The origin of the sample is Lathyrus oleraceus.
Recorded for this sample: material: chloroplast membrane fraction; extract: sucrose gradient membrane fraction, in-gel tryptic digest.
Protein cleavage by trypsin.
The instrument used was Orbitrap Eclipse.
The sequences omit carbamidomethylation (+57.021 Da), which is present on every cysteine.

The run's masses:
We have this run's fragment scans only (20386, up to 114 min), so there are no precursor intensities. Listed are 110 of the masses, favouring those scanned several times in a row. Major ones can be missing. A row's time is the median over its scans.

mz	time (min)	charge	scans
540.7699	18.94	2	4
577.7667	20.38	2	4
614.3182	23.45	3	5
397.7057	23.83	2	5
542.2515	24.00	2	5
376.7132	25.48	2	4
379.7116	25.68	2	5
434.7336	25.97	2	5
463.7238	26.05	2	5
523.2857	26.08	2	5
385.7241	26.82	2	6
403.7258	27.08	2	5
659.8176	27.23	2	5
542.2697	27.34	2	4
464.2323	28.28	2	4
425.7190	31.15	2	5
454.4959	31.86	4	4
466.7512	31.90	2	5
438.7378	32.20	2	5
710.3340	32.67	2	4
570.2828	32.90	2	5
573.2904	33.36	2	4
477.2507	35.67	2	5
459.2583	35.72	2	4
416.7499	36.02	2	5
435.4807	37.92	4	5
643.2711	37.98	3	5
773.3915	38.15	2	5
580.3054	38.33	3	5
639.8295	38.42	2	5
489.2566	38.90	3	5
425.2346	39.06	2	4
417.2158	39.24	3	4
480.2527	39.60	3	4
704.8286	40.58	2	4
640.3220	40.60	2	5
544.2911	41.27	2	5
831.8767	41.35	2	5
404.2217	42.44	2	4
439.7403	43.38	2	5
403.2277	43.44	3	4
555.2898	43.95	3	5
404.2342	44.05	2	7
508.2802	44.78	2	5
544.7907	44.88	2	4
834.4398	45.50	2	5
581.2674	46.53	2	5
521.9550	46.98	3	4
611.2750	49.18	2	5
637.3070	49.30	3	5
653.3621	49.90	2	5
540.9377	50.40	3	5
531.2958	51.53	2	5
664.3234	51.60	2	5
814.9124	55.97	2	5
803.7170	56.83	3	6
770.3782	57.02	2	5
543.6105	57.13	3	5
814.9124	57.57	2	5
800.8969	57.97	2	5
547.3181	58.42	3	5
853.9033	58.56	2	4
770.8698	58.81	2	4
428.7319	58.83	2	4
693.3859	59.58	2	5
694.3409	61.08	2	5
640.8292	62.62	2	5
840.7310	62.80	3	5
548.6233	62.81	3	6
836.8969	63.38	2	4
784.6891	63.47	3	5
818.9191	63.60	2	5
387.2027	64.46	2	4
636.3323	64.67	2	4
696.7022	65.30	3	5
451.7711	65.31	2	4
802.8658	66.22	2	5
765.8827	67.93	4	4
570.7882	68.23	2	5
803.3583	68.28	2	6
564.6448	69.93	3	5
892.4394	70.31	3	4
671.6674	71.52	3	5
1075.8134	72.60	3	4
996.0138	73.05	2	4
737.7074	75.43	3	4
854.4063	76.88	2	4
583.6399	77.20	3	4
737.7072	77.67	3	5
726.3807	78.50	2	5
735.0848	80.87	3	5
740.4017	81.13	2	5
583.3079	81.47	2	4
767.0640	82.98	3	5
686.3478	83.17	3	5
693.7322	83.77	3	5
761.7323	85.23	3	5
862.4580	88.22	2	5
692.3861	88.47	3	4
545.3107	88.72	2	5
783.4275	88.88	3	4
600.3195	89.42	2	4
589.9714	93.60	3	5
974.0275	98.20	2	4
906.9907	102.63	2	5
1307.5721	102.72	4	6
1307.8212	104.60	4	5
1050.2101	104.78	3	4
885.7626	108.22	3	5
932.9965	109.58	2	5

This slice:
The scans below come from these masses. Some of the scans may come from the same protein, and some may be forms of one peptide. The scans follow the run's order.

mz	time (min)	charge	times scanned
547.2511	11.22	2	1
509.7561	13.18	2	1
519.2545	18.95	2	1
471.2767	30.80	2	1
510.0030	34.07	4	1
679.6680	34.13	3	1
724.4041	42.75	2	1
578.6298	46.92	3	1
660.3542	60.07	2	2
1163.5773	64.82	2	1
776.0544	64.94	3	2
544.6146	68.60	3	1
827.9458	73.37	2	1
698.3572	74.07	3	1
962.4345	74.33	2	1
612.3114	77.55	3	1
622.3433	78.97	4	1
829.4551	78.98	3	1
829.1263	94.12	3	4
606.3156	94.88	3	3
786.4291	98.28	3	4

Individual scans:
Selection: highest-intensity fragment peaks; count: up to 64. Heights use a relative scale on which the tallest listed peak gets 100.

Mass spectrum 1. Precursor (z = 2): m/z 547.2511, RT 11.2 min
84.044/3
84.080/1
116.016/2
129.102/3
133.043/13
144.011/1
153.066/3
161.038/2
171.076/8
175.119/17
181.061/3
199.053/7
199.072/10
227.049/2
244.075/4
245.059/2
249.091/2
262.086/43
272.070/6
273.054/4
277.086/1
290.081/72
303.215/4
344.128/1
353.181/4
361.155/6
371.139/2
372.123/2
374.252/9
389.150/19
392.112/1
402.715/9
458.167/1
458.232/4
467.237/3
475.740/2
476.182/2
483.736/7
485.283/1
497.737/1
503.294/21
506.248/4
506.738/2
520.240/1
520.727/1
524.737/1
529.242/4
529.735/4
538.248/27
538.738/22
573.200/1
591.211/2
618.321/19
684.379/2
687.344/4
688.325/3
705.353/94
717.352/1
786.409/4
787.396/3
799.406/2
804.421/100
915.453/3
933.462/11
Peak identities: 175.119: y1, 303.215: y2, 374.252: y3, 503.294: y4, 618.321: y5, 705.353: y6, 353.181: y6(2+), 804.421: y7, 402.715: y7(2+), 933.462: y8, 467.237: y8(2+), 290.081: b2, 389.150: b3, 476.182: b4, 591.211: b5, 485.283: y4-H2O, 687.344: y6-H2O, 688.325: y6-NH3, 786.409: y7-H2O, 787.396: y7-NH3, 915.453: y8-H2O, 458.232: y8-H2O(2+), 272.070: b2-H2O, 371.139: b3-H2O, 458.167: b4-H2O, 573.200: b5-H2O, 133.043: a1, 262.086: a2, 361.155: a3, 538.248: prec-H2O(2+), 538.738: prec-NH3(2+), 84.044: imm(E-H2O), 84.080: imm(K-NH3)
Suggested sequence: CEVSDEAKR [0.99]
From: Plastid division regulator MinE (KIW84_023729, A0A9D5BC48)

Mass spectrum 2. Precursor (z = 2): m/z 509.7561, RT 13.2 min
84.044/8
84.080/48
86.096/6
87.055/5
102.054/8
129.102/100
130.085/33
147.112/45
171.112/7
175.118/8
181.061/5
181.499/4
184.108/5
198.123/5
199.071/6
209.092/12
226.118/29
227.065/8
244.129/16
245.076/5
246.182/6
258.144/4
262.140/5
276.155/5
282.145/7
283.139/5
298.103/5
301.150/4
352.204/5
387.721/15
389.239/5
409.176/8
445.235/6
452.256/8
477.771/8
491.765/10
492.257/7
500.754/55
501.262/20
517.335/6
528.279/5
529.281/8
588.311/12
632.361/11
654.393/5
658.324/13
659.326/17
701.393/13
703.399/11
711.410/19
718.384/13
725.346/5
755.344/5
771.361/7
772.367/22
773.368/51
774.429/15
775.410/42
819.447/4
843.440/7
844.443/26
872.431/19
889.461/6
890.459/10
Peak identities: 147.112: y1, 276.155: y2, 389.239: y3, 517.335: y4, 632.361: y5, 703.399: y6, 352.204: y6(2+), 774.429: y7, 387.721: y7(2+), 889.461: y8, 445.235: y8(2+), 245.076: b2, 129.102: y1-H2O, 130.085: y1-NH3, 258.144: y2-H2O, 872.431: y8-NH3, 227.065: b2-H2O, 298.103: b3-H2O, 725.346: b7-H2O, 102.054: a1, 500.754: prec-H2O(2+), 84.044: imm(E-H2O), 84.080: imm(K-NH3), 86.096: imm(L/I)
Suggested sequence: EDAADKLEK [0.99]
From: ArsA/GET3 Anion-transporting ATPase-like domain-containing protein (KIW84_064933, A0A9D4WDL9)

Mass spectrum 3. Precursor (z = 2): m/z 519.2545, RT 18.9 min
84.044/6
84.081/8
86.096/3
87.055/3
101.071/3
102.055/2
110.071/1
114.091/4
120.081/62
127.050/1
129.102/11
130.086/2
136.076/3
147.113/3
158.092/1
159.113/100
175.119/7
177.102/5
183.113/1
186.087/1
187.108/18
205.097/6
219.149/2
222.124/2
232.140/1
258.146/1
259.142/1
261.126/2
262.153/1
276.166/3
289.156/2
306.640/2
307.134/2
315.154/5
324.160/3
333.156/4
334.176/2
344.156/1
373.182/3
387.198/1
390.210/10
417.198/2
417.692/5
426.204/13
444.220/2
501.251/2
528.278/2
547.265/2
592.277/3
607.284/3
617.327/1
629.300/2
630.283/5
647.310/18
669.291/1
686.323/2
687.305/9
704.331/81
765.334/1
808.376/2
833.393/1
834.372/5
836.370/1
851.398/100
Peak identities: 175.119: y1, 276.166: y2, 390.210: y3, 647.310: y5, 324.160: y5(2+), 704.331: y6, 851.398: y7, 426.204: y7(2+), 187.108: b2, 334.176: b3, 158.092: y1-NH3, 259.142: y2-NH3, 629.300: y5-H2O, 315.154: y5-H2O(2+), 686.323: y6-H2O, 687.305: y6-NH3, 344.156: y6-NH3(2+), 833.393: y7-H2O, 834.372: y7-NH3, 417.198: y7-H2O(2+), 417.692: y7-NH3(2+), 501.251: b5-H2O, 630.283: b6-H2O, 159.113: a2, 177.102: internal-FG-CO, 186.087: internal-GQ, 205.097: internal-FG, 333.156: internal-FGQ, 84.044: imm(E-H2O), 87.055: imm(N), 101.071: imm(Q), 102.055: imm(E), 120.081: imm(F)
Suggested sequence: SVFGQENTR [0.99]
From: ArsA/GET3 Anion-transporting ATPase-like domain-containing protein (KIW84_064933, A0A9D4WDL9)

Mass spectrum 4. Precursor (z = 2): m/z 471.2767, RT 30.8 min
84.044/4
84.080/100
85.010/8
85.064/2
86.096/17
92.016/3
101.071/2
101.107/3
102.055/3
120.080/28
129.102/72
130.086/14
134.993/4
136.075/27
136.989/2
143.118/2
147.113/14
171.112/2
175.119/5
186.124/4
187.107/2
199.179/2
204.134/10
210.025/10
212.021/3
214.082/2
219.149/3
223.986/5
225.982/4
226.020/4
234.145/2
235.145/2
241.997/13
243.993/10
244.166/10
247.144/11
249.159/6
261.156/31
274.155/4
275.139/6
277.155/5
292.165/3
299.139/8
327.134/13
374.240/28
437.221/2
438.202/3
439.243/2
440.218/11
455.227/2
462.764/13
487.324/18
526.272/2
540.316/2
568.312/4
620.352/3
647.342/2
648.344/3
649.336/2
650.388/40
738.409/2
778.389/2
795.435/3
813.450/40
Peak identities: 147.113: y1, 204.134: y2, 261.156: y3, 374.240: y4, 487.324: y5, 244.166: y5(2+), 650.388: y6, 813.450: y7, 292.165: b2, 455.227: b3, 568.312: b4, 795.435: b7, 129.102: y1-H2O, 130.086: y1-NH3, 186.124: y2-H2O, 187.107: y2-NH3, 274.155: b2-H2O, 275.139: b2-NH3, 437.221: b3-H2O, 438.202: b3-NH3, 101.107: a1, 540.316: a4, 462.764: prec-NH3(2+), 143.118: internal-LG-CO, 171.112: internal-LG, 249.159: internal-YL-CO, 277.155: internal-YL, 299.139: internal-YY-CO, 327.134: internal-YY, 440.218: internal-YYL, 84.080: imm(K-NH3), 86.096: imm(L/I), 136.075: imm(Y)
Suggested sequence: KYYLLGGK [0.99]
From: ArsA/GET3 Anion-transporting ATPase-like domain-containing protein (KIW84_064933, A0A9D4WDL9)

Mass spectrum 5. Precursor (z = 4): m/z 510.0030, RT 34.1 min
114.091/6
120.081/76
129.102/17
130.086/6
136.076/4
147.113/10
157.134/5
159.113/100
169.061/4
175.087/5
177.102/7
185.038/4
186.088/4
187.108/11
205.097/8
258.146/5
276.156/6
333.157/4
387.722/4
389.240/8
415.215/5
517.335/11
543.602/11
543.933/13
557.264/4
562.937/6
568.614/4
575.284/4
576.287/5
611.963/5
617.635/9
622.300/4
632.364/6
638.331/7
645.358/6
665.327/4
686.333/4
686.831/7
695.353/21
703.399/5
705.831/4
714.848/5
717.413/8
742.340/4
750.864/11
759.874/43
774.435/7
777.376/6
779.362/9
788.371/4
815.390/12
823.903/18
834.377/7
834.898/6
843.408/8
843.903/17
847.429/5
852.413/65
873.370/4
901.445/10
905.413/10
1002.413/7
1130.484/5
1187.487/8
Relative to scan 2, this peptide measures about 1018.49 Da heavier. The peaks in common include that scan's y1, y2, y3, y4, y5, y6, y7 and y7(2+).
Peak identities: 147.113: y1, 276.156: y2, 389.240: y3, 517.335: y4, 632.364: y5, 703.399: y6, 774.435: y7, 387.722: y7(2+), 638.331: y11(2+), 695.353: y12(2+), 759.874: y13(2+), 823.903: y14(2+), 852.413: y15(2+), 568.614: y15(3+), 617.635: y16(3+), 187.108: b2, 129.102: y1-H2O, 130.086: y1-NH3, 258.146: y2-H2O, 750.864: y13-H2O(2+), 815.390: y14-NH3(2+), 843.408: y15-H2O(2+), 843.903: y15-NH3(2+), 159.113: a2, 177.102: internal-FG-CO, 186.088: internal-GQ, 205.097: internal-FG, 333.157: internal-FGQ, 120.081: imm(F)
Suggested sequence: SVFGQENTREDAADKLEK [0.99]
From: ArsA/GET3 Anion-transporting ATPase-like domain-containing protein (KIW84_064933, A0A9D4WDL9)

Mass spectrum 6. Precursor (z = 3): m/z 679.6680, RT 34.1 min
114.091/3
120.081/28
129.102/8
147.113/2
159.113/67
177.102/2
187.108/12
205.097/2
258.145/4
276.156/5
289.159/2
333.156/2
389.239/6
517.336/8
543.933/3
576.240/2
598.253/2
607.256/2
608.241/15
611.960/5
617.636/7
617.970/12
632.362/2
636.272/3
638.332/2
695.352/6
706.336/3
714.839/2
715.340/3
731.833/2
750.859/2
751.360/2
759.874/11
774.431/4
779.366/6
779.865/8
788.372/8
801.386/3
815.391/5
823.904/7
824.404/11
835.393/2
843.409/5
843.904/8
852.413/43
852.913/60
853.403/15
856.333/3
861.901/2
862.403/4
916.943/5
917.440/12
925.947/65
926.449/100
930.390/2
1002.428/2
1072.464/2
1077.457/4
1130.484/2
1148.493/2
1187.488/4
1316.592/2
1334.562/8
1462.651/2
Same neutral mass as scan 5, in a different charge state and at about the same time. The peaks in common include that scan's y5, y7, y11(2+), y12(2+), y13(2+), y14(2+), y15(2+) and y16(3+).
Peak identities: 147.113: y1, 276.156: y2, 389.239: y3, 517.336: y4, 632.362: y5, 774.431: y7, 638.332: y11(2+), 695.352: y12(2+), 759.874: y13(2+), 823.904: y14(2+), 852.413: y15(2+), 925.947: y16(2+), 617.636: y16(3+), 187.108: b2, 129.102: y1-H2O, 258.145: y2-H2O, 751.360: y13-NH3(2+), 815.391: y14-NH3(2+), 843.409: y15-H2O(2+), 843.904: y15-NH3(2+), 916.943: y16-H2O(2+), 917.440: y16-NH3(2+), 1316.592: b12-H2O, 159.113: a2, 177.102: internal-FG-CO, 205.097: internal-FG, 333.156: internal-FGQ, 120.081: imm(F), 617.970: y16(3+)+i, 824.404: y14(2+)+i, 852.913: y15(2+)+i, 926.449: y16(2+)+i
Suggested sequence: SVFGQENTREDAADKLEK [0.99]
From: ArsA/GET3 Anion-transporting ATPase-like domain-containing protein (KIW84_064933, A0A9D4WDL9)

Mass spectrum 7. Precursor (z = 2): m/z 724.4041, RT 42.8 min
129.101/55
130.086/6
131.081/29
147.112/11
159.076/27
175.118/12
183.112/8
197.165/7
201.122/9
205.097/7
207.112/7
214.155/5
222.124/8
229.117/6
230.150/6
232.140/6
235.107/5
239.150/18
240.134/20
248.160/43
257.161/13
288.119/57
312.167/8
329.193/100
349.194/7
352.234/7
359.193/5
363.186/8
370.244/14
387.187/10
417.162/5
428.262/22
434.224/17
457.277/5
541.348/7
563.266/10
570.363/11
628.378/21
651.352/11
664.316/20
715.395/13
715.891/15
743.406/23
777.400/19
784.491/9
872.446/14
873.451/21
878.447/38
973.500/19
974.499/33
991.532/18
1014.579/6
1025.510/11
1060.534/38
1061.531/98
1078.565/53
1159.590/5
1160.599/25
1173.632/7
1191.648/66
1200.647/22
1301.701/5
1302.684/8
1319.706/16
Peak identities: 147.112: y1, 248.160: y2, 363.186: y3, 434.224: y4, 563.266: y5, 664.316: y6, 777.400: y7, 878.447: y8, 991.532: y9, 1078.565: y10, 1191.648: y11, 1319.706: y12, 257.161: b2, 370.244: b3, 457.277: b4, 570.363: b5, 784.491: b7, 1014.579: b9, 1200.647: b11, 1301.701: b12, 651.352: b12(2+), 129.101: y1-H2O, 130.086: y1-NH3, 230.150: y2-H2O, 974.499: y9-NH3, 1061.531: y10-NH3, 1173.632: y11-H2O, 1302.684: y12-NH3, 239.150: b2-H2O, 240.134: b2-NH3, 352.234: b3-H2O, 715.395: prec-H2O(2+), 715.891: prec-NH3(2+), 183.112: internal-LS-H2O, 201.122: internal-LS, 288.119: internal-ADT, 417.162: internal-TEAD
Suggested sequence: KQLSLTLTEADTK [0.99]
From: Uncharacterized protein (KIW84_070403, A0A9D4VHR2)

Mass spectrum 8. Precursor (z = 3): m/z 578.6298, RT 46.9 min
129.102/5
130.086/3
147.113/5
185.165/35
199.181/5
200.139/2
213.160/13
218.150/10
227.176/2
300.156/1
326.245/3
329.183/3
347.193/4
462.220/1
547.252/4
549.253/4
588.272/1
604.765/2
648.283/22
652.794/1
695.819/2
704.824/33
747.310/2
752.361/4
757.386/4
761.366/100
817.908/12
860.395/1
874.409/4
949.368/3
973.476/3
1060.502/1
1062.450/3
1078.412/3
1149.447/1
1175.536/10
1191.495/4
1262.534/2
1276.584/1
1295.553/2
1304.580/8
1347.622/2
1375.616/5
Peak identities: 147.113: y1, 218.150: y2, 347.193: y3, 462.220: y4, 549.253: y5, 547.252: y9(2+), 604.765: y10(2+), 1295.553: y11, 648.283: y11(2+), 704.824: y12(2+), 761.366: y13(2+), 817.908: y14(2+), 213.160: b2, 326.245: b3, 129.102: y1-H2O, 130.086: y1-NH3, 200.139: y2-H2O, 329.183: y3-H2O, 1191.495: y10-NH3, 695.819: y12-H2O(2+), 752.361: y13-H2O(2+), 185.165: a2, 199.181: internal-IL-CO, 227.176: internal-IL
Suggested sequence: VILLSDRCEVSDEAK [0.99]
From: Plastid division regulator MinE (KIW84_023729, A0A9D5BC48)

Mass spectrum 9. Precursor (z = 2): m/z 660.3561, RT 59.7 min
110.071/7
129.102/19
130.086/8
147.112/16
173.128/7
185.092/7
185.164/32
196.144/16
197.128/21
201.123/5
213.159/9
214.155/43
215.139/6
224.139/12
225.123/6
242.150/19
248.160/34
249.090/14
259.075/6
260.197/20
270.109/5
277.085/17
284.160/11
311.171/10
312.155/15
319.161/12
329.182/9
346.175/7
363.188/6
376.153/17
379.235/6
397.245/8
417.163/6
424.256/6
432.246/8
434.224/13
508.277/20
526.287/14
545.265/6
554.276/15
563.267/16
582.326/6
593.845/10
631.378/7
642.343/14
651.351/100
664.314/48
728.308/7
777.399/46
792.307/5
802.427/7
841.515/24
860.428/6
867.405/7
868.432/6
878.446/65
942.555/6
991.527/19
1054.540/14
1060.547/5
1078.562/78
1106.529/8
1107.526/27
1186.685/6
Against scan 7, this peptide measures about 128.10 Da lighter. Shared peaks include scan 7's y3, y4, y5, y6, y7, y8, y9 and y10. Moved by the same mass: that scan's b3 to 242.150 (b2 here), b4 to 329.182 (b3 here).
Peak identities: 147.112: y1, 248.160: y2, 363.188: y3, 434.224: y4, 563.267: y5, 664.314: y6, 777.399: y7, 878.446: y8, 991.527: y9, 1078.562: y10, 242.150: b2, 329.182: b3, 129.102: y1-H2O, 130.086: y1-NH3, 860.428: y8-H2O, 1060.547: y10-H2O, 224.139: b2-H2O, 225.123: b2-NH3, 311.171: b3-H2O, 312.155: b3-NH3, 424.256: b4-H2O, 526.287: b5-NH3, 1054.540: b10-H2O, 214.155: a2, 651.351: prec-H2O(2+), 173.128: internal-LS-CO, 197.128: internal-LT-H2O, 201.123: internal-LS, 215.139: internal-LT, 417.163: internal-TEAD
Suggested sequence: QLSLTLTEADTK [0.99]
From: Uncharacterized protein (KIW84_070403, A0A9D4VHR2)
Probably mixed in: M[Oxidation]EVATDEPFTPIKQDIK/3 at m/z 660.00, with 260.197: y2, 277.085: b2, 376.153: b3, 631.378: y5, 792.307: b7, 841.515: y7, 942.555: y8, 1186.685: y10

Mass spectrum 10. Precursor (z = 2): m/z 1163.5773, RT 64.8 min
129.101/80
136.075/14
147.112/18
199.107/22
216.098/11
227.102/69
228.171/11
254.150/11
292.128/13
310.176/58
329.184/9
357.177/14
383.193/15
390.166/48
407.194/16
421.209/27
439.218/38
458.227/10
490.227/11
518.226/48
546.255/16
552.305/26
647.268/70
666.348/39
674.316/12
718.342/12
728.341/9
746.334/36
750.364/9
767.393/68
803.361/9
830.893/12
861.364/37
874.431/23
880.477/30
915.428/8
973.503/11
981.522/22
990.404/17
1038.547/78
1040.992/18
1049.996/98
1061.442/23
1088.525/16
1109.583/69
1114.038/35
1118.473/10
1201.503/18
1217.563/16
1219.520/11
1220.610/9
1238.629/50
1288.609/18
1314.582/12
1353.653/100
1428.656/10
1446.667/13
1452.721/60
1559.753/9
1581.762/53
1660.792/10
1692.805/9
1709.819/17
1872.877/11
Peak identities: 147.112: y1, 310.176: y2, 439.218: y3, 552.305: y4, 666.348: y5, 767.393: y6, 880.477: y7, 981.522: y8, 1038.547: y9, 1109.583: y10, 1238.629: y11, 1353.653: y12, 1452.721: y13, 1581.762: y14, 1709.819: y15, 1872.877: y16, 1049.996: y18(2+), 1114.038: y19(2+), 228.171: b2, 874.431: b7, 973.503: b8, 1088.525: b9, 1217.563: b10, 1288.609: b11, 1446.667: b13, 1559.753: b14, 1660.792: b15, 129.101: y1-H2O, 421.209: y3-H2O, 750.364: y6-NH3, 1220.610: y11-H2O, 718.342: y13-NH3(2+), 1692.805: y15-NH3, 1040.992: y18-H2O(2+), 1428.656: b13-H2O, 199.107: internal-PE-CO, 216.098: internal-TN, 227.102: internal-PE, 292.128: internal-YQ, 329.184: internal-ITN, 357.177: internal-QEV, 390.166: internal-PEY, 458.227: internal-TNIE, 518.226: internal-PEYQ, 647.268: internal-PEYQE, 746.334: internal-PEYQEV, 136.075: imm(Y)
Suggested sequence: VKPEYQEVDEAGTITNIEYK [0.99]
From: Plastid division regulator MinE (KIW84_023729, A0A9D5BC48)

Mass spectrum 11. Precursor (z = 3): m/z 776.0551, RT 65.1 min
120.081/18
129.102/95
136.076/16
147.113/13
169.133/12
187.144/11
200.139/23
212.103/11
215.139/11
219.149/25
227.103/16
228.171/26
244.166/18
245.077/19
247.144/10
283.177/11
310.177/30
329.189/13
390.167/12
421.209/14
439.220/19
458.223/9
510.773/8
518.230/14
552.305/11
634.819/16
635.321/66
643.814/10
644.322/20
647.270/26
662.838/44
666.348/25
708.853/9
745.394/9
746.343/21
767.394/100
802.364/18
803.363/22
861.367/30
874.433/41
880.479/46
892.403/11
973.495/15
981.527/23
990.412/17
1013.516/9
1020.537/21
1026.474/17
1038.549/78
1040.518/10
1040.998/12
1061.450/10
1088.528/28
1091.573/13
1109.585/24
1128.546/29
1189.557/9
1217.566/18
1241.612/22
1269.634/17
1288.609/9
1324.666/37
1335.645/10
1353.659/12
The same neutral mass as scan 10, at another charge and at about the same time. Recurring here: that scan's y4, y5, y6, y7, y8, y9, y10 and y12.
Peak identities: 147.113: y1, 310.177: y2, 439.220: y3, 552.305: y4, 666.348: y5, 767.394: y6, 880.479: y7, 981.527: y8, 1038.549: y9, 1109.585: y10, 1353.659: y12, 228.171: b2, 745.394: b6, 874.433: b7, 973.495: b8, 1088.528: b9, 1217.566: b10, 1288.609: b11, 129.102: y1-H2O, 421.209: y3-H2O, 1020.537: y9-H2O, 510.773: y9-H2O(2+), 1091.573: y10-H2O, 1335.645: y12-H2O, 1040.998: y18-H2O(2+), 187.144: internal-TI-CO, 215.139: internal-TI, 227.103: internal-PE, 245.077: internal-DE, 390.167: internal-PEY, 458.223: internal-TNIE, 518.230: internal-PEYQ, 647.270: internal-PEYQE, 136.076: imm(Y)
Suggested sequence: VKPEYQEVDEAGTITNIEYK [0.99]
From: Plastid division regulator MinE (KIW84_023729, A0A9D5BC48)

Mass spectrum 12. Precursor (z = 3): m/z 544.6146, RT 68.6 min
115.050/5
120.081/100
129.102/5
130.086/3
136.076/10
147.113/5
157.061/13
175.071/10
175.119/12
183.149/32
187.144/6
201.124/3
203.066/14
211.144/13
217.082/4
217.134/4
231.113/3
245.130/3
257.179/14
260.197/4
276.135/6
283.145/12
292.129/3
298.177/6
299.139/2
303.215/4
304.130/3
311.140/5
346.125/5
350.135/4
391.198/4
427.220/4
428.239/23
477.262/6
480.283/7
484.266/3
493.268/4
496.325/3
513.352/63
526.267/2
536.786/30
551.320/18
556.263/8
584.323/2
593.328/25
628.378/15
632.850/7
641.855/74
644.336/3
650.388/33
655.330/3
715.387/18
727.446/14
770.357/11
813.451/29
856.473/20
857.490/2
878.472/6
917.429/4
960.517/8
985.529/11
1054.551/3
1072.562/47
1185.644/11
Peak identities: 175.119: y1, 303.215: y2, 513.352: y4, 257.179: y4(2+), 628.378: y5, 727.446: y6, 985.529: y8, 493.268: y8(2+), 1072.562: y9, 536.786: y9(2+), 1185.644: y10, 593.328: y10(2+), 641.855: y11(2+), 428.239: y11(3+), 715.387: y12(2+), 477.262: y12(3+), 203.066: b2, 350.135: b3, 496.325: y4-NH3, 484.266: y8-H2O(2+), 1054.551: y9-H2O, 584.323: y10-H2O(2+), 632.850: y11-H2O(2+), 175.071: a2, 183.149: internal-PL-CO, 201.124: internal-LS, 211.144: internal-PL, 217.082: internal-SE, 217.134: internal-FP-CO, 245.130: internal-FP, 298.177: internal-PLS, 346.125: internal-SEE, 427.220: internal-PLSE, 556.263: internal-PLSEE, 655.330: internal-PLSEEV, 120.081: imm(F)
Suggested sequence: SDFPLSEEVDPIKR [0.99]
From: Uncharacterized protein (KIW84_031725, A0A9D4XRE4)
Probably mixed in: GAFYVAGYIK/2 at m/z 544.79, with 147.113: y1, 260.197: y2, 276.135: b3, 480.283: y4, 551.320: y5, 650.388: y6, 813.451: y7, 960.517: y8

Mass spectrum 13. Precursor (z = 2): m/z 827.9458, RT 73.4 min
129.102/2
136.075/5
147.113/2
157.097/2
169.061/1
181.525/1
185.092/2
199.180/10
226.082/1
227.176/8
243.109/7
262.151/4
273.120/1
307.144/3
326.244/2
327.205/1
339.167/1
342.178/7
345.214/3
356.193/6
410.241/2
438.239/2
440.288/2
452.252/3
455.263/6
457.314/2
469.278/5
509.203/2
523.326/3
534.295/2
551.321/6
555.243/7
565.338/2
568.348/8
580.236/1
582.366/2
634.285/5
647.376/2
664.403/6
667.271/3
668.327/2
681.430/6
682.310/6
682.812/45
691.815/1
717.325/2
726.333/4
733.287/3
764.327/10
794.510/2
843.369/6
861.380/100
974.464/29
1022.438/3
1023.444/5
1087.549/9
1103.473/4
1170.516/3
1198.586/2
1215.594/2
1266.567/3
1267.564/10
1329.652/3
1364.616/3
Peak identities: 147.113: y1, 307.144: y2, 509.203: y4, 580.236: y5, 667.271: y6, 764.327: y7, 861.380: y8, 974.464: y9, 1087.549: y10, 1215.594: y11, 1329.652: y12, 227.176: b2, 326.244: b3, 440.288: b4, 568.348: b5, 681.430: b6, 794.510: b7, 129.102: y1-H2O, 843.369: y8-H2O, 1198.586: y11-NH3, 551.321: b5-NH3, 664.403: b6-NH3, 199.180: a2, 157.097: internal-PS-CO, 185.092: internal-PS, 243.109: internal-NQ, 327.205: internal-IVN, 342.178: internal-VNQ, 356.193: internal-NQI, 455.263: internal-IVNQ, 469.278: internal-NQIL, 555.243: internal-PPSASD
Suggested sequence: LIVNQILPPSASDCK [0.99]
From: ArsA/GET3 Anion-transporting ATPase-like domain-containing protein (KIW84_064933, A0A9D4WDL9)

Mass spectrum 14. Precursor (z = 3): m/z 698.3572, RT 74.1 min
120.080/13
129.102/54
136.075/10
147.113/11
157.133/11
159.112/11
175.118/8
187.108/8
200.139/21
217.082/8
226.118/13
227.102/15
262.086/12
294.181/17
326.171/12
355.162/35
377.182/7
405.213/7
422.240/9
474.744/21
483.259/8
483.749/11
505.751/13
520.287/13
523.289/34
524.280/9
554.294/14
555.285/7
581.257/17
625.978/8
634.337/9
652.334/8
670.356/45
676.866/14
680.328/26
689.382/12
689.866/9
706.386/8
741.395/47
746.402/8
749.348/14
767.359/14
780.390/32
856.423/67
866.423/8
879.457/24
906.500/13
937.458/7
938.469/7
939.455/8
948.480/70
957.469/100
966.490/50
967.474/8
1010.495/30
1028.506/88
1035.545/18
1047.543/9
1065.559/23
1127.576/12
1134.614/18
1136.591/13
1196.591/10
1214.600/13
Peak identities: 147.113: y1, 294.181: y2, 422.240: y3, 523.289: y4, 670.356: y5, 741.395: y6, 856.423: y7, 957.469: y8, 1028.506: y9, 1127.576: y10, 1214.600: y11, 200.139: b2, 554.294: b5, 780.390: b7, 879.457: b8, 966.490: b9, 483.749: b9(2+), 1065.559: b10, 1136.591: b11, 129.102: y1-H2O, 405.213: y3-NH3, 939.455: y8-H2O, 1010.495: y9-H2O, 505.751: y9-H2O(2+), 555.285: y10-H2O(2+), 1196.591: y11-H2O, 938.469: y17-H2O(2+), 948.480: b9-H2O, 474.744: b9-H2O(2+), 1047.543: b10-H2O, 524.280: b10-H2O(2+), 159.112: internal-VS-CO, 187.108: internal-VS, 217.082: internal-TD, 226.118: internal-PQ, 227.102: internal-EP, 326.171: internal-PEV, 355.162: internal-PQE, 377.182: internal-FTQ, 483.259: internal-KPQE, 581.257: internal-PQEPE, 680.328: internal-PQEPEV, 120.080: imm(F)
Suggested sequence: AKPQEPEVSVATDAFTQFK [0.99]
From: Universal stress protein (KIW84_043098, A0A9D4XHF0)

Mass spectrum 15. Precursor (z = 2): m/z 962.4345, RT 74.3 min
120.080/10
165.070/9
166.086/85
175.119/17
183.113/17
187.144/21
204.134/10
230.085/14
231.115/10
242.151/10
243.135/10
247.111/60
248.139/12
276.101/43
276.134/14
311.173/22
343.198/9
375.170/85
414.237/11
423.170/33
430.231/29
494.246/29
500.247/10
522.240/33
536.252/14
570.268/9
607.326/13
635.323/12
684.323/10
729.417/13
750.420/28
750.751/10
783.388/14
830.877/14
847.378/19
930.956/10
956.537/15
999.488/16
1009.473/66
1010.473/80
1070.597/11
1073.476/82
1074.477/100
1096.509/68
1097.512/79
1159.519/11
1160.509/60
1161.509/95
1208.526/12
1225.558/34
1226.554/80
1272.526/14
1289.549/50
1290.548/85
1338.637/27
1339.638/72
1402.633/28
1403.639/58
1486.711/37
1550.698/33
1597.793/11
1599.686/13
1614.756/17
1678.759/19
Peak identities: 175.119: y1, 570.268: y4, 847.378: y6, 1073.476: y8, 1160.509: y9, 1289.549: y10, 1402.633: y11, 247.111: b2, 375.170: b3, 522.240: b4, 635.323: b5, 1009.473: y8-CH4SO, 1096.509: y9-CH4SO, 1225.558: y10-CH4SO, 1272.526: y10-NH3, 1338.637: y11-CH4SO, 830.877: y13-NH3(2+), 183.113: b2-CH4SO, 311.173: b3-CH4SO, 494.246: a4, 607.326: a5, 423.170: internal-M[Oxidation]QF, 536.252: internal-M[Oxidation]QFL, 120.080: imm(F), 1010.473: y8-CH4SO+i, 1074.477: y8+i, 1097.512: y9-CH4SO+i
Suggested sequence: VM[Oxidation]QFLESPEYNM[Oxidation]FTR [0.99]
From: ArsA/GET3 Anion-transporting ATPase-like domain-containing protein (KIW84_064933, A0A9D4WDL9)

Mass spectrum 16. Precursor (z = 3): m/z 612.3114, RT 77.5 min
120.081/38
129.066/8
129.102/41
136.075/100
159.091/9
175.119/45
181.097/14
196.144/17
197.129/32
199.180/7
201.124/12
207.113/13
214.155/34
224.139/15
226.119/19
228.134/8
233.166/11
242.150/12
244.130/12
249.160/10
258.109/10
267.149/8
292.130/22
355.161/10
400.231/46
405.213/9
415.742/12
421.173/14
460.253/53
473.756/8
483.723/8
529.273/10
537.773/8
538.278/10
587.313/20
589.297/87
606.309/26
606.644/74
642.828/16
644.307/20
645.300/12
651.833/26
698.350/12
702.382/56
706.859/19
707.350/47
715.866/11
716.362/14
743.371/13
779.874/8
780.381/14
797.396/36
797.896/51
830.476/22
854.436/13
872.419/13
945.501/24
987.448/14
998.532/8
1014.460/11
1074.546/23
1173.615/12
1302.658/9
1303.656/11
Peak identities: 175.119: y1, 460.253: y4, 589.297: y5, 702.382: y6, 830.476: y7, 415.742: y7(2+), 945.501: y8, 1074.546: y9, 537.773: y9(2+), 1173.615: y10, 587.313: y10(2+), 1302.658: y11, 651.833: y11(2+), 715.866: y12(2+), 797.396: y13(2+), 242.150: b2, 405.213: b3, 642.828: y11-H2O(2+), 706.859: y12-H2O(2+), 707.350: y12-NH3(2+), 224.139: b2-H2O, 644.307: b5-H2O, 743.371: b6-H2O, 872.419: b7-H2O, 987.448: b8-H2O, 214.155: a2, 606.309: prec-H2O(3+), 606.644: prec-NH3(3+), 244.130: internal-DK, 258.109: internal-QE, 292.130: internal-YQ, 421.173: internal-YQE, 136.075: imm(Y), 538.278: y9(2+)+i, 716.362: y12(2+)+i, 797.896: y13(2+)+i, 1303.656: y11+i
Suggested sequence: QLYQEVEDKIEGIDR [0.99]
From: magnesium chelatase (KIW84_062817, A0A9D4W9D3)

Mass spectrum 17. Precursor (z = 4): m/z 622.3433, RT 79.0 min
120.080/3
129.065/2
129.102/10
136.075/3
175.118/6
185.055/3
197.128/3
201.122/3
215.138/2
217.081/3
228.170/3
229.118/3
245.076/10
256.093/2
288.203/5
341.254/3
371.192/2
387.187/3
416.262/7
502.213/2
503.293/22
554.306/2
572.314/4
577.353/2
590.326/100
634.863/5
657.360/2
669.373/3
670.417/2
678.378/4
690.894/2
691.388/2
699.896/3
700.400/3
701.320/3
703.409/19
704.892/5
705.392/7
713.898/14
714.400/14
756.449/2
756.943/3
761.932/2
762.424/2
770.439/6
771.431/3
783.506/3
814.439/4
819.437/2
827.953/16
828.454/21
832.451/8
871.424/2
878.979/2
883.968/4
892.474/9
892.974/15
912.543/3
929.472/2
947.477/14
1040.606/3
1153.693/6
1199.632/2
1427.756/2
Peak identities: 175.118: y1, 288.203: y2, 416.262: y3, 503.293: y4, 590.326: y5, 703.409: y6, 832.451: y7, 947.477: y8, 228.170: b2, 341.254: b3, 670.417: b6, 783.506: b7, 912.543: b8, 1040.606: b9, 1153.693: b10, 577.353: b10(2+), 634.863: b11(2+), 678.378: b12(2+), 713.898: b13(2+), 770.439: b14(2+), 827.953: b15(2+), 892.474: b16(2+), 572.314: y5-H2O, 814.439: y7-H2O, 929.472: y8-H2O, 669.373: b12-H2O(2+), 704.892: b13-H2O(2+), 761.932: b14-NH3(2+), 819.437: b15-NH3(2+), 883.968: b16-NH3(2+), 201.122: internal-LS, 217.081: internal-DE-CO, 229.118: internal-LN[Deamidated], 245.076: internal-DE, 371.192: internal-IEQ, 387.187: internal-LN[Deamidated]SA, 705.392: b13-H2O(2+)+i, 714.400: b13(2+)+i, 828.454: b15(2+)+i, 892.974: b16(2+)+i
Suggested sequence: KVLSNKIEQLN[Deamidated]SAIDEISSQLR [0.99]
From: glyceraldehyde-3-phosphate dehydrogenase (NADP(+)) (phosphorylating) (KIW84_050286, A0A9D4WKT7)

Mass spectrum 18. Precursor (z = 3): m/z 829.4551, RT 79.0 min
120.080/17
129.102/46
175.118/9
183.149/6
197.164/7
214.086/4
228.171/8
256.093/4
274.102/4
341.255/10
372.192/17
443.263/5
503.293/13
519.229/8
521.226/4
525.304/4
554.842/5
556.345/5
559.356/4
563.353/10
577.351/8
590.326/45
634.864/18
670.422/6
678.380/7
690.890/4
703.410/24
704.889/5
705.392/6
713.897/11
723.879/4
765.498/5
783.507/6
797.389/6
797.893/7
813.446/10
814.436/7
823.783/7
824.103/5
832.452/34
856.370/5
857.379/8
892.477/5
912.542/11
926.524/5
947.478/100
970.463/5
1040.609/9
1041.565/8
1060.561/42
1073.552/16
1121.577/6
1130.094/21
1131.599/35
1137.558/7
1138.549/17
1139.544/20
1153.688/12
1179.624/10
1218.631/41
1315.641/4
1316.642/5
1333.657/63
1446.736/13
The same neutral mass as scan 17, at another charge and at about the same time. The peaks in common include that scan's b13(2+), b16(2+), y1, y4, y5, y6, y7 and y8.
Peak identities: 175.118: y1, 503.293: y4, 590.326: y5, 703.410: y6, 832.452: y7, 947.478: y8, 1060.561: y9, 1131.599: y10, 1218.631: y11, 1333.657: y12, 1446.736: y13, 723.879: y13(2+), 1073.552: y19(2+), 1130.094: y20(2+), 1179.624: y21(2+), 228.171: b2, 341.255: b3, 670.422: b6, 783.507: b7, 912.542: b8, 1040.609: b9, 1153.688: b10, 577.351: b10(2+), 634.864: b11(2+), 678.380: b12(2+), 713.897: b13(2+), 892.477: b16(2+), 814.436: y7-H2O, 1315.641: y12-H2O, 1316.642: y12-NH3, 1121.577: y20-NH3(2+), 525.304: b5-NH3, 765.498: b7-H2O, 704.889: b13-H2O(2+), 823.783: prec-NH3(3+), 256.093: internal-N[Deamidated]SA-H2O, 274.102: internal-N[Deamidated]SA, 443.263: internal-LSNK, 705.392: b13-H2O(2+)+i
Suggested sequence: KVLSNKIEQLN[Deamidated]SAIDEISSQLR [0.99]
From: glyceraldehyde-3-phosphate dehydrogenase (NADP(+)) (phosphorylating) (KIW84_050286, A0A9D4WKT7)

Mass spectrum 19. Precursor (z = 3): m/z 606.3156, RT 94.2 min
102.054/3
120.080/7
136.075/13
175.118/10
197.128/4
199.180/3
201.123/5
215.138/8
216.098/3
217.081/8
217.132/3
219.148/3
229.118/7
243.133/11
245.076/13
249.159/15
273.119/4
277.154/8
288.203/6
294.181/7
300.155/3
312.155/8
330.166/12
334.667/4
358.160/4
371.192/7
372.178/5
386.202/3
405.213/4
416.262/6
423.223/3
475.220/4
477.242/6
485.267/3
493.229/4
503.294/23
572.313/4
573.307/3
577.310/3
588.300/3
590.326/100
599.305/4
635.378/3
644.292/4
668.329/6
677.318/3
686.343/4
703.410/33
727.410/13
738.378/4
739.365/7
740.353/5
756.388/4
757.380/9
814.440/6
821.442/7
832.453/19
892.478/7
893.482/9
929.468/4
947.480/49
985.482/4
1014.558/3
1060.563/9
Compared with scan 18, this peptide measures about 669.42 Da lighter. Recurring here: that scan's y1, y4, y5, y6, y7, y8 and y9.
Peak identities: 175.118: y1, 288.203: y2, 416.262: y3, 503.294: y4, 590.326: y5, 703.410: y6, 832.453: y7, 947.480: y8, 1060.563: y9, 243.133: b2, 372.178: b3, 599.305: b5, 686.343: b6, 757.380: b7, 985.482: b9, 572.313: y5-H2O, 814.440: y7-H2O, 929.468: y8-H2O, 668.329: b6-H2O, 739.365: b7-H2O, 740.353: b7-NH3, 215.138: a2, 201.123: internal-IS, 216.098: internal-SQ, 217.081: internal-DE-CO, 229.118: internal-ID, 245.076: internal-DE, 273.119: internal-NSA, 300.155: internal-AID, 312.155: internal-EIS-H2O, 330.166: internal-EIS, 358.160: internal-IDE, 386.202: internal-LNSA, 102.054: imm(E)
Suggested sequence: IEQ[Deamidated]LNSAIDEISSQLR [0.60]; alternatively IEQLN[Deamidated]SAIDEISSQLR [0.40]
From: glyceraldehyde-3-phosphate dehydrogenase (NADP(+)) (phosphorylating) (KIW84_050286, A0A9D4WKT7)

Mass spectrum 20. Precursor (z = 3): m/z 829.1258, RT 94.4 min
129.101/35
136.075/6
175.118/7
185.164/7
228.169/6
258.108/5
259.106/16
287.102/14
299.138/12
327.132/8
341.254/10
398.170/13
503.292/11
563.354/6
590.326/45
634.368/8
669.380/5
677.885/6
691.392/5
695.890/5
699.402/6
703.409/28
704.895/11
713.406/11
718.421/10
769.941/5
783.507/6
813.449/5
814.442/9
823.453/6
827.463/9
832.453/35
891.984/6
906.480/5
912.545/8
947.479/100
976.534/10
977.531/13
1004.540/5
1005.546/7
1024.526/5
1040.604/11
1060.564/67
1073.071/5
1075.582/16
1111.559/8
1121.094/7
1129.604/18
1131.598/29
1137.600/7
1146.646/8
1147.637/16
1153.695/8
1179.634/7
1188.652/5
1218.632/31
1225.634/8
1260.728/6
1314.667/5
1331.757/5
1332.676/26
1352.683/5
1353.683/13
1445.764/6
Against scan 18, this peptide measures about 0.99 Da lighter. The peaks in common include scan 18's y4, y5, y6, y7, y8, y9, y10 and y11. Shifted by that mass, divided by the ion's charge: that scan's b11(2+) to 634.368, b12(2+) to 677.885, b13(2+) to 713.406, b16(2+) to 891.984, y12 to 1332.676.
Peak identities: 175.118: y1, 503.292: y4, 590.326: y5, 703.409: y6, 832.453: y7, 947.479: y8, 1060.564: y9, 1131.598: y10, 1218.632: y11, 1332.676: y12, 1445.764: y13, 1073.071: y19(2+), 1129.604: y20(2+), 228.169: b2, 341.254: b3, 783.507: b7, 912.545: b8, 1040.604: b9, 1153.695: b10, 634.368: b11(2+), 677.885: b12(2+), 713.406: b13(2+), 769.941: b14(2+), 827.463: b15(2+), 891.984: b16(2+), 814.442: y7-H2O, 1314.667: y12-H2O, 1121.094: y20-NH3(2+), 669.380: b12-NH3(2+), 704.895: b13-NH3(2+), 823.453: prec-NH3(3+), 258.108: internal-EQ
Suggested sequence: KVLSNKIEQLNSAIDEISSQLR [0.99]
From: glyceraldehyde-3-phosphate dehydrogenase (NADP(+)) (phosphorylating) (KIW84_050286, A0A9D4WKT7)

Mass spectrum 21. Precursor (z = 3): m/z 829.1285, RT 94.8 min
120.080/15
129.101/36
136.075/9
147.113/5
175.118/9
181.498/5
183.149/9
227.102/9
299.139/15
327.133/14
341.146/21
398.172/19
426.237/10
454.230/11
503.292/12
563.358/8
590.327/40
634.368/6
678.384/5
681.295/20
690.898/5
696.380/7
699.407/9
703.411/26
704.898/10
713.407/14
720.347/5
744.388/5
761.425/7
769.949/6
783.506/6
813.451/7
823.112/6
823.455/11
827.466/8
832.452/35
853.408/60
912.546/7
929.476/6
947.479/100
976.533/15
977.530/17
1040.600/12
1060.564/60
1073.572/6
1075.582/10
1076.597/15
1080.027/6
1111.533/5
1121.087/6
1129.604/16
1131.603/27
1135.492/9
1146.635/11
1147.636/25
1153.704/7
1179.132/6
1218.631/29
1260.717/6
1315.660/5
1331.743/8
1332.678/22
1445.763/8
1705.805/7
Same precursor as scan 20 and at about the same time. Recurring here: that scan's y7, y8, y9, y10, y11, y12, y13 and y20(2+).
Peak identities: 175.118: y1, 503.292: y4, 590.327: y5, 703.411: y6, 832.452: y7, 947.479: y8, 1060.564: y9, 1131.603: y10, 1218.631: y11, 1332.678: y12, 1445.763: y13, 1129.604: y20(2+), 1179.132: y21(2+), 783.506: b7, 912.546: b8, 1040.600: b9, 1153.704: b10, 634.368: b11(2+), 713.407: b13(2+), 769.949: b14(2+), 827.466: b15(2+), 929.476: y8-H2O, 1315.660: y12-NH3, 1121.087: y20-NH3(2+), 704.898: b13-NH3(2+), 761.425: b14-NH3(2+), 823.112: prec-H2O(3+), 823.455: prec-NH3(3+)
Suggested sequence: KVLSNKIEQLNSAIDEISSQLR [0.99]
From: glyceraldehyde-3-phosphate dehydrogenase (NADP(+)) (phosphorylating) (KIW84_050286, A0A9D4WKT7)

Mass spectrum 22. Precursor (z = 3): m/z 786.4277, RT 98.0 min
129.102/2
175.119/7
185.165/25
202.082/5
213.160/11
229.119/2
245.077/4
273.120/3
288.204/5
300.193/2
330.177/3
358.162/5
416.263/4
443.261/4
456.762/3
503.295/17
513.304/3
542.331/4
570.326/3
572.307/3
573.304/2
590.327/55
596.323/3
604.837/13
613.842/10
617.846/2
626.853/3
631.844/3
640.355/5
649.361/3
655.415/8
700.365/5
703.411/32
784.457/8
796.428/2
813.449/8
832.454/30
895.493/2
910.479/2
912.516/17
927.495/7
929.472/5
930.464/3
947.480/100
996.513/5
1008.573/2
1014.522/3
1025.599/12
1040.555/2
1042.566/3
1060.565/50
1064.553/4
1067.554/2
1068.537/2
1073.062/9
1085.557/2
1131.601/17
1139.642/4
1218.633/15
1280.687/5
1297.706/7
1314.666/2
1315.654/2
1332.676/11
Compared with scan 20, the neutral mass is about 128.09 Da lighter. Recurring here: that scan's y6, y7, y8, y9, y10, y11, y12 and y19(2+). Moved by the same mass: scan 20's b3 to 213.160 (b2 here), b7 to 655.415 (b6 here), b8 to 784.457 (b7 here), b9 to 912.516 (b8 here), b10 to 1025.599 (b9 here).
Peak identities: 175.119: y1, 288.204: y2, 416.263: y3, 503.295: y4, 590.327: y5, 703.411: y6, 832.454: y7, 947.480: y8, 1060.565: y9, 1131.601: y10, 1218.633: y11, 1332.676: y12, 1073.062: y19(2+), 213.160: b2, 300.193: b3, 542.331: b5, 655.415: b6, 784.457: b7, 912.516: b8, 456.762: b8(2+), 1025.599: b9, 513.304: b9(2+), 1139.642: b10, 570.326: b10(2+), 613.842: b11(2+), 1297.706: b12, 649.361: b12(2+), 573.304: y5-NH3, 929.472: y8-H2O, 1314.666: y12-H2O, 1315.654: y12-NH3, 1064.553: y19-NH3(2+), 895.493: b8-NH3, 1008.573: b9-NH3, 604.837: b11-H2O(2+), 1280.687: b12-NH3, 640.355: b12-H2O(2+), 185.165: a2, 202.082: internal-SN, 229.119: internal-ID, 245.077: internal-DE, 273.120: internal-NSA, 330.177: internal-SNK, 358.162: internal-IDE, 443.261: internal-LSNK
Suggested sequence: VLSNKIEQLNSAIDEISSQLR [0.99]
From: glyceraldehyde-3-phosphate dehydrogenase (NADP(+)) (phosphorylating) (KIW84_050286, A0A9D4WKT7)

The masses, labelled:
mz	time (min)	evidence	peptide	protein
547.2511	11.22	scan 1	CEVSDEAKR	Plastid division regulator MinE (A0A9D5BC48)
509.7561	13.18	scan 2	EDAADKLEK	ArsA/GET3 Anion-transporting ATPase-like domain-containing protein (A0A9D4WDL9)
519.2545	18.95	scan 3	SVFGQENTR	ArsA/GET3 Anion-transporting ATPase-like domain-containing protein (A0A9D4WDL9)
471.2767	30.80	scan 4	KYYLLGGK	ArsA/GET3 Anion-transporting ATPase-like domain-containing protein (A0A9D4WDL9)
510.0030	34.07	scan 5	SVFGQENTREDAADKLEK	ArsA/GET3 Anion-transporting ATPase-like domain-containing protein (A0A9D4WDL9)
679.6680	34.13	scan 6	SVFGQENTREDAADKLEK	ArsA/GET3 Anion-transporting ATPase-like domain-containing protein (A0A9D4WDL9)
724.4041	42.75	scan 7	KQLSLTLTEADTK	Uncharacterized protein (A0A9D4VHR2)
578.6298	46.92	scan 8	VILLSDRCEVSDEAK	Plastid division regulator MinE (A0A9D5BC48)
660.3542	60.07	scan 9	QLSLTLTEADTK	Uncharacterized protein (A0A9D4VHR2)
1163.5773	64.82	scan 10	VKPEYQEVDEAGTITNIEYK	Plastid division regulator MinE (A0A9D5BC48)
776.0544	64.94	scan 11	VKPEYQEVDEAGTITNIEYK	Plastid division regulator MinE (A0A9D5BC48)
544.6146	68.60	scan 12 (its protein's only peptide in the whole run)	SDFPLSEEVDPIKR	Uncharacterized protein (A0A9D4XRE4) (rests on one peptide)
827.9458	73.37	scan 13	LIVNQILPPSASDCK	ArsA/GET3 Anion-transporting ATPase-like domain-containing protein (A0A9D4WDL9)
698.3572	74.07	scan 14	AKPQEPEVSVATDAFTQFK	Universal stress protein (A0A9D4XHF0)
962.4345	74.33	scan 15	VM[Oxidation]QFLESPEYNM[Oxidation]FTR	ArsA/GET3 Anion-transporting ATPase-like domain-containing protein (A0A9D4WDL9)
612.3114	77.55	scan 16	QLYQEVEDKIEGIDR	magnesium chelatase (A0A9D4W9D3)
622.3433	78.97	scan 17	KVLSNKIEQLN[Deamidated]SAIDEISSQLR	glyceraldehyde-3-phosphate dehydrogenase (NADP(+)) (phosphorylating) (A0A9D4WKT7)
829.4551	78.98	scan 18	KVLSNKIEQLN[Deamidated]SAIDEISSQLR	glyceraldehyde-3-phosphate dehydrogenase (NADP(+)) (phosphorylating) (A0A9D4WKT7)
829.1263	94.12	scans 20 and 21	KVLSNKIEQLNSAIDEISSQLR	glyceraldehyde-3-phosphate dehydrogenase (NADP(+)) (phosphorylating) (A0A9D4WKT7)
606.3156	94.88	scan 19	IEQ[Deamidated]LNSAIDEISSQLR (site uncertain)	glyceraldehyde-3-phosphate dehydrogenase (NADP(+)) (phosphorylating) (A0A9D4WKT7)
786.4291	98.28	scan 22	VLSNKIEQLNSAIDEISSQLR	glyceraldehyde-3-phosphate dehydrogenase (NADP(+)) (phosphorylating) (A0A9D4WKT7)

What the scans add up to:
- Scans 1, 8, 10 and 11: 3 peptides of Plastid division regulator MinE (KIW84_023729, A0A9D5BC48). These scans cover residues 130-145 and 190-209 of its 233 residues.
- Scans 2, 3, 4, 5, 6, 13 and 15: 6 peptides of ArsA/GET3 Anion-transporting ATPase-like domain-containing protein (KIW84_064933, A0A9D4WDL9). These scans cover residues 83-90, 215-229, 273-290 and 341-355 of its 407 residues.
- Scans 7 and 9: 2 peptides of Uncharacterized protein (KIW84_070403, A0A9D4VHR2). These scans cover residues 49-61 of its 221 residues.
- Scans 17, 18, 19, 20, 21 and 22: 3 peptides of glyceraldehyde-3-phosphate dehydrogenase (NADP(+)) (phosphorylating) (KIW84_050286, A0A9D4WKT7). These scans cover residues 124-145 of its 636 residues.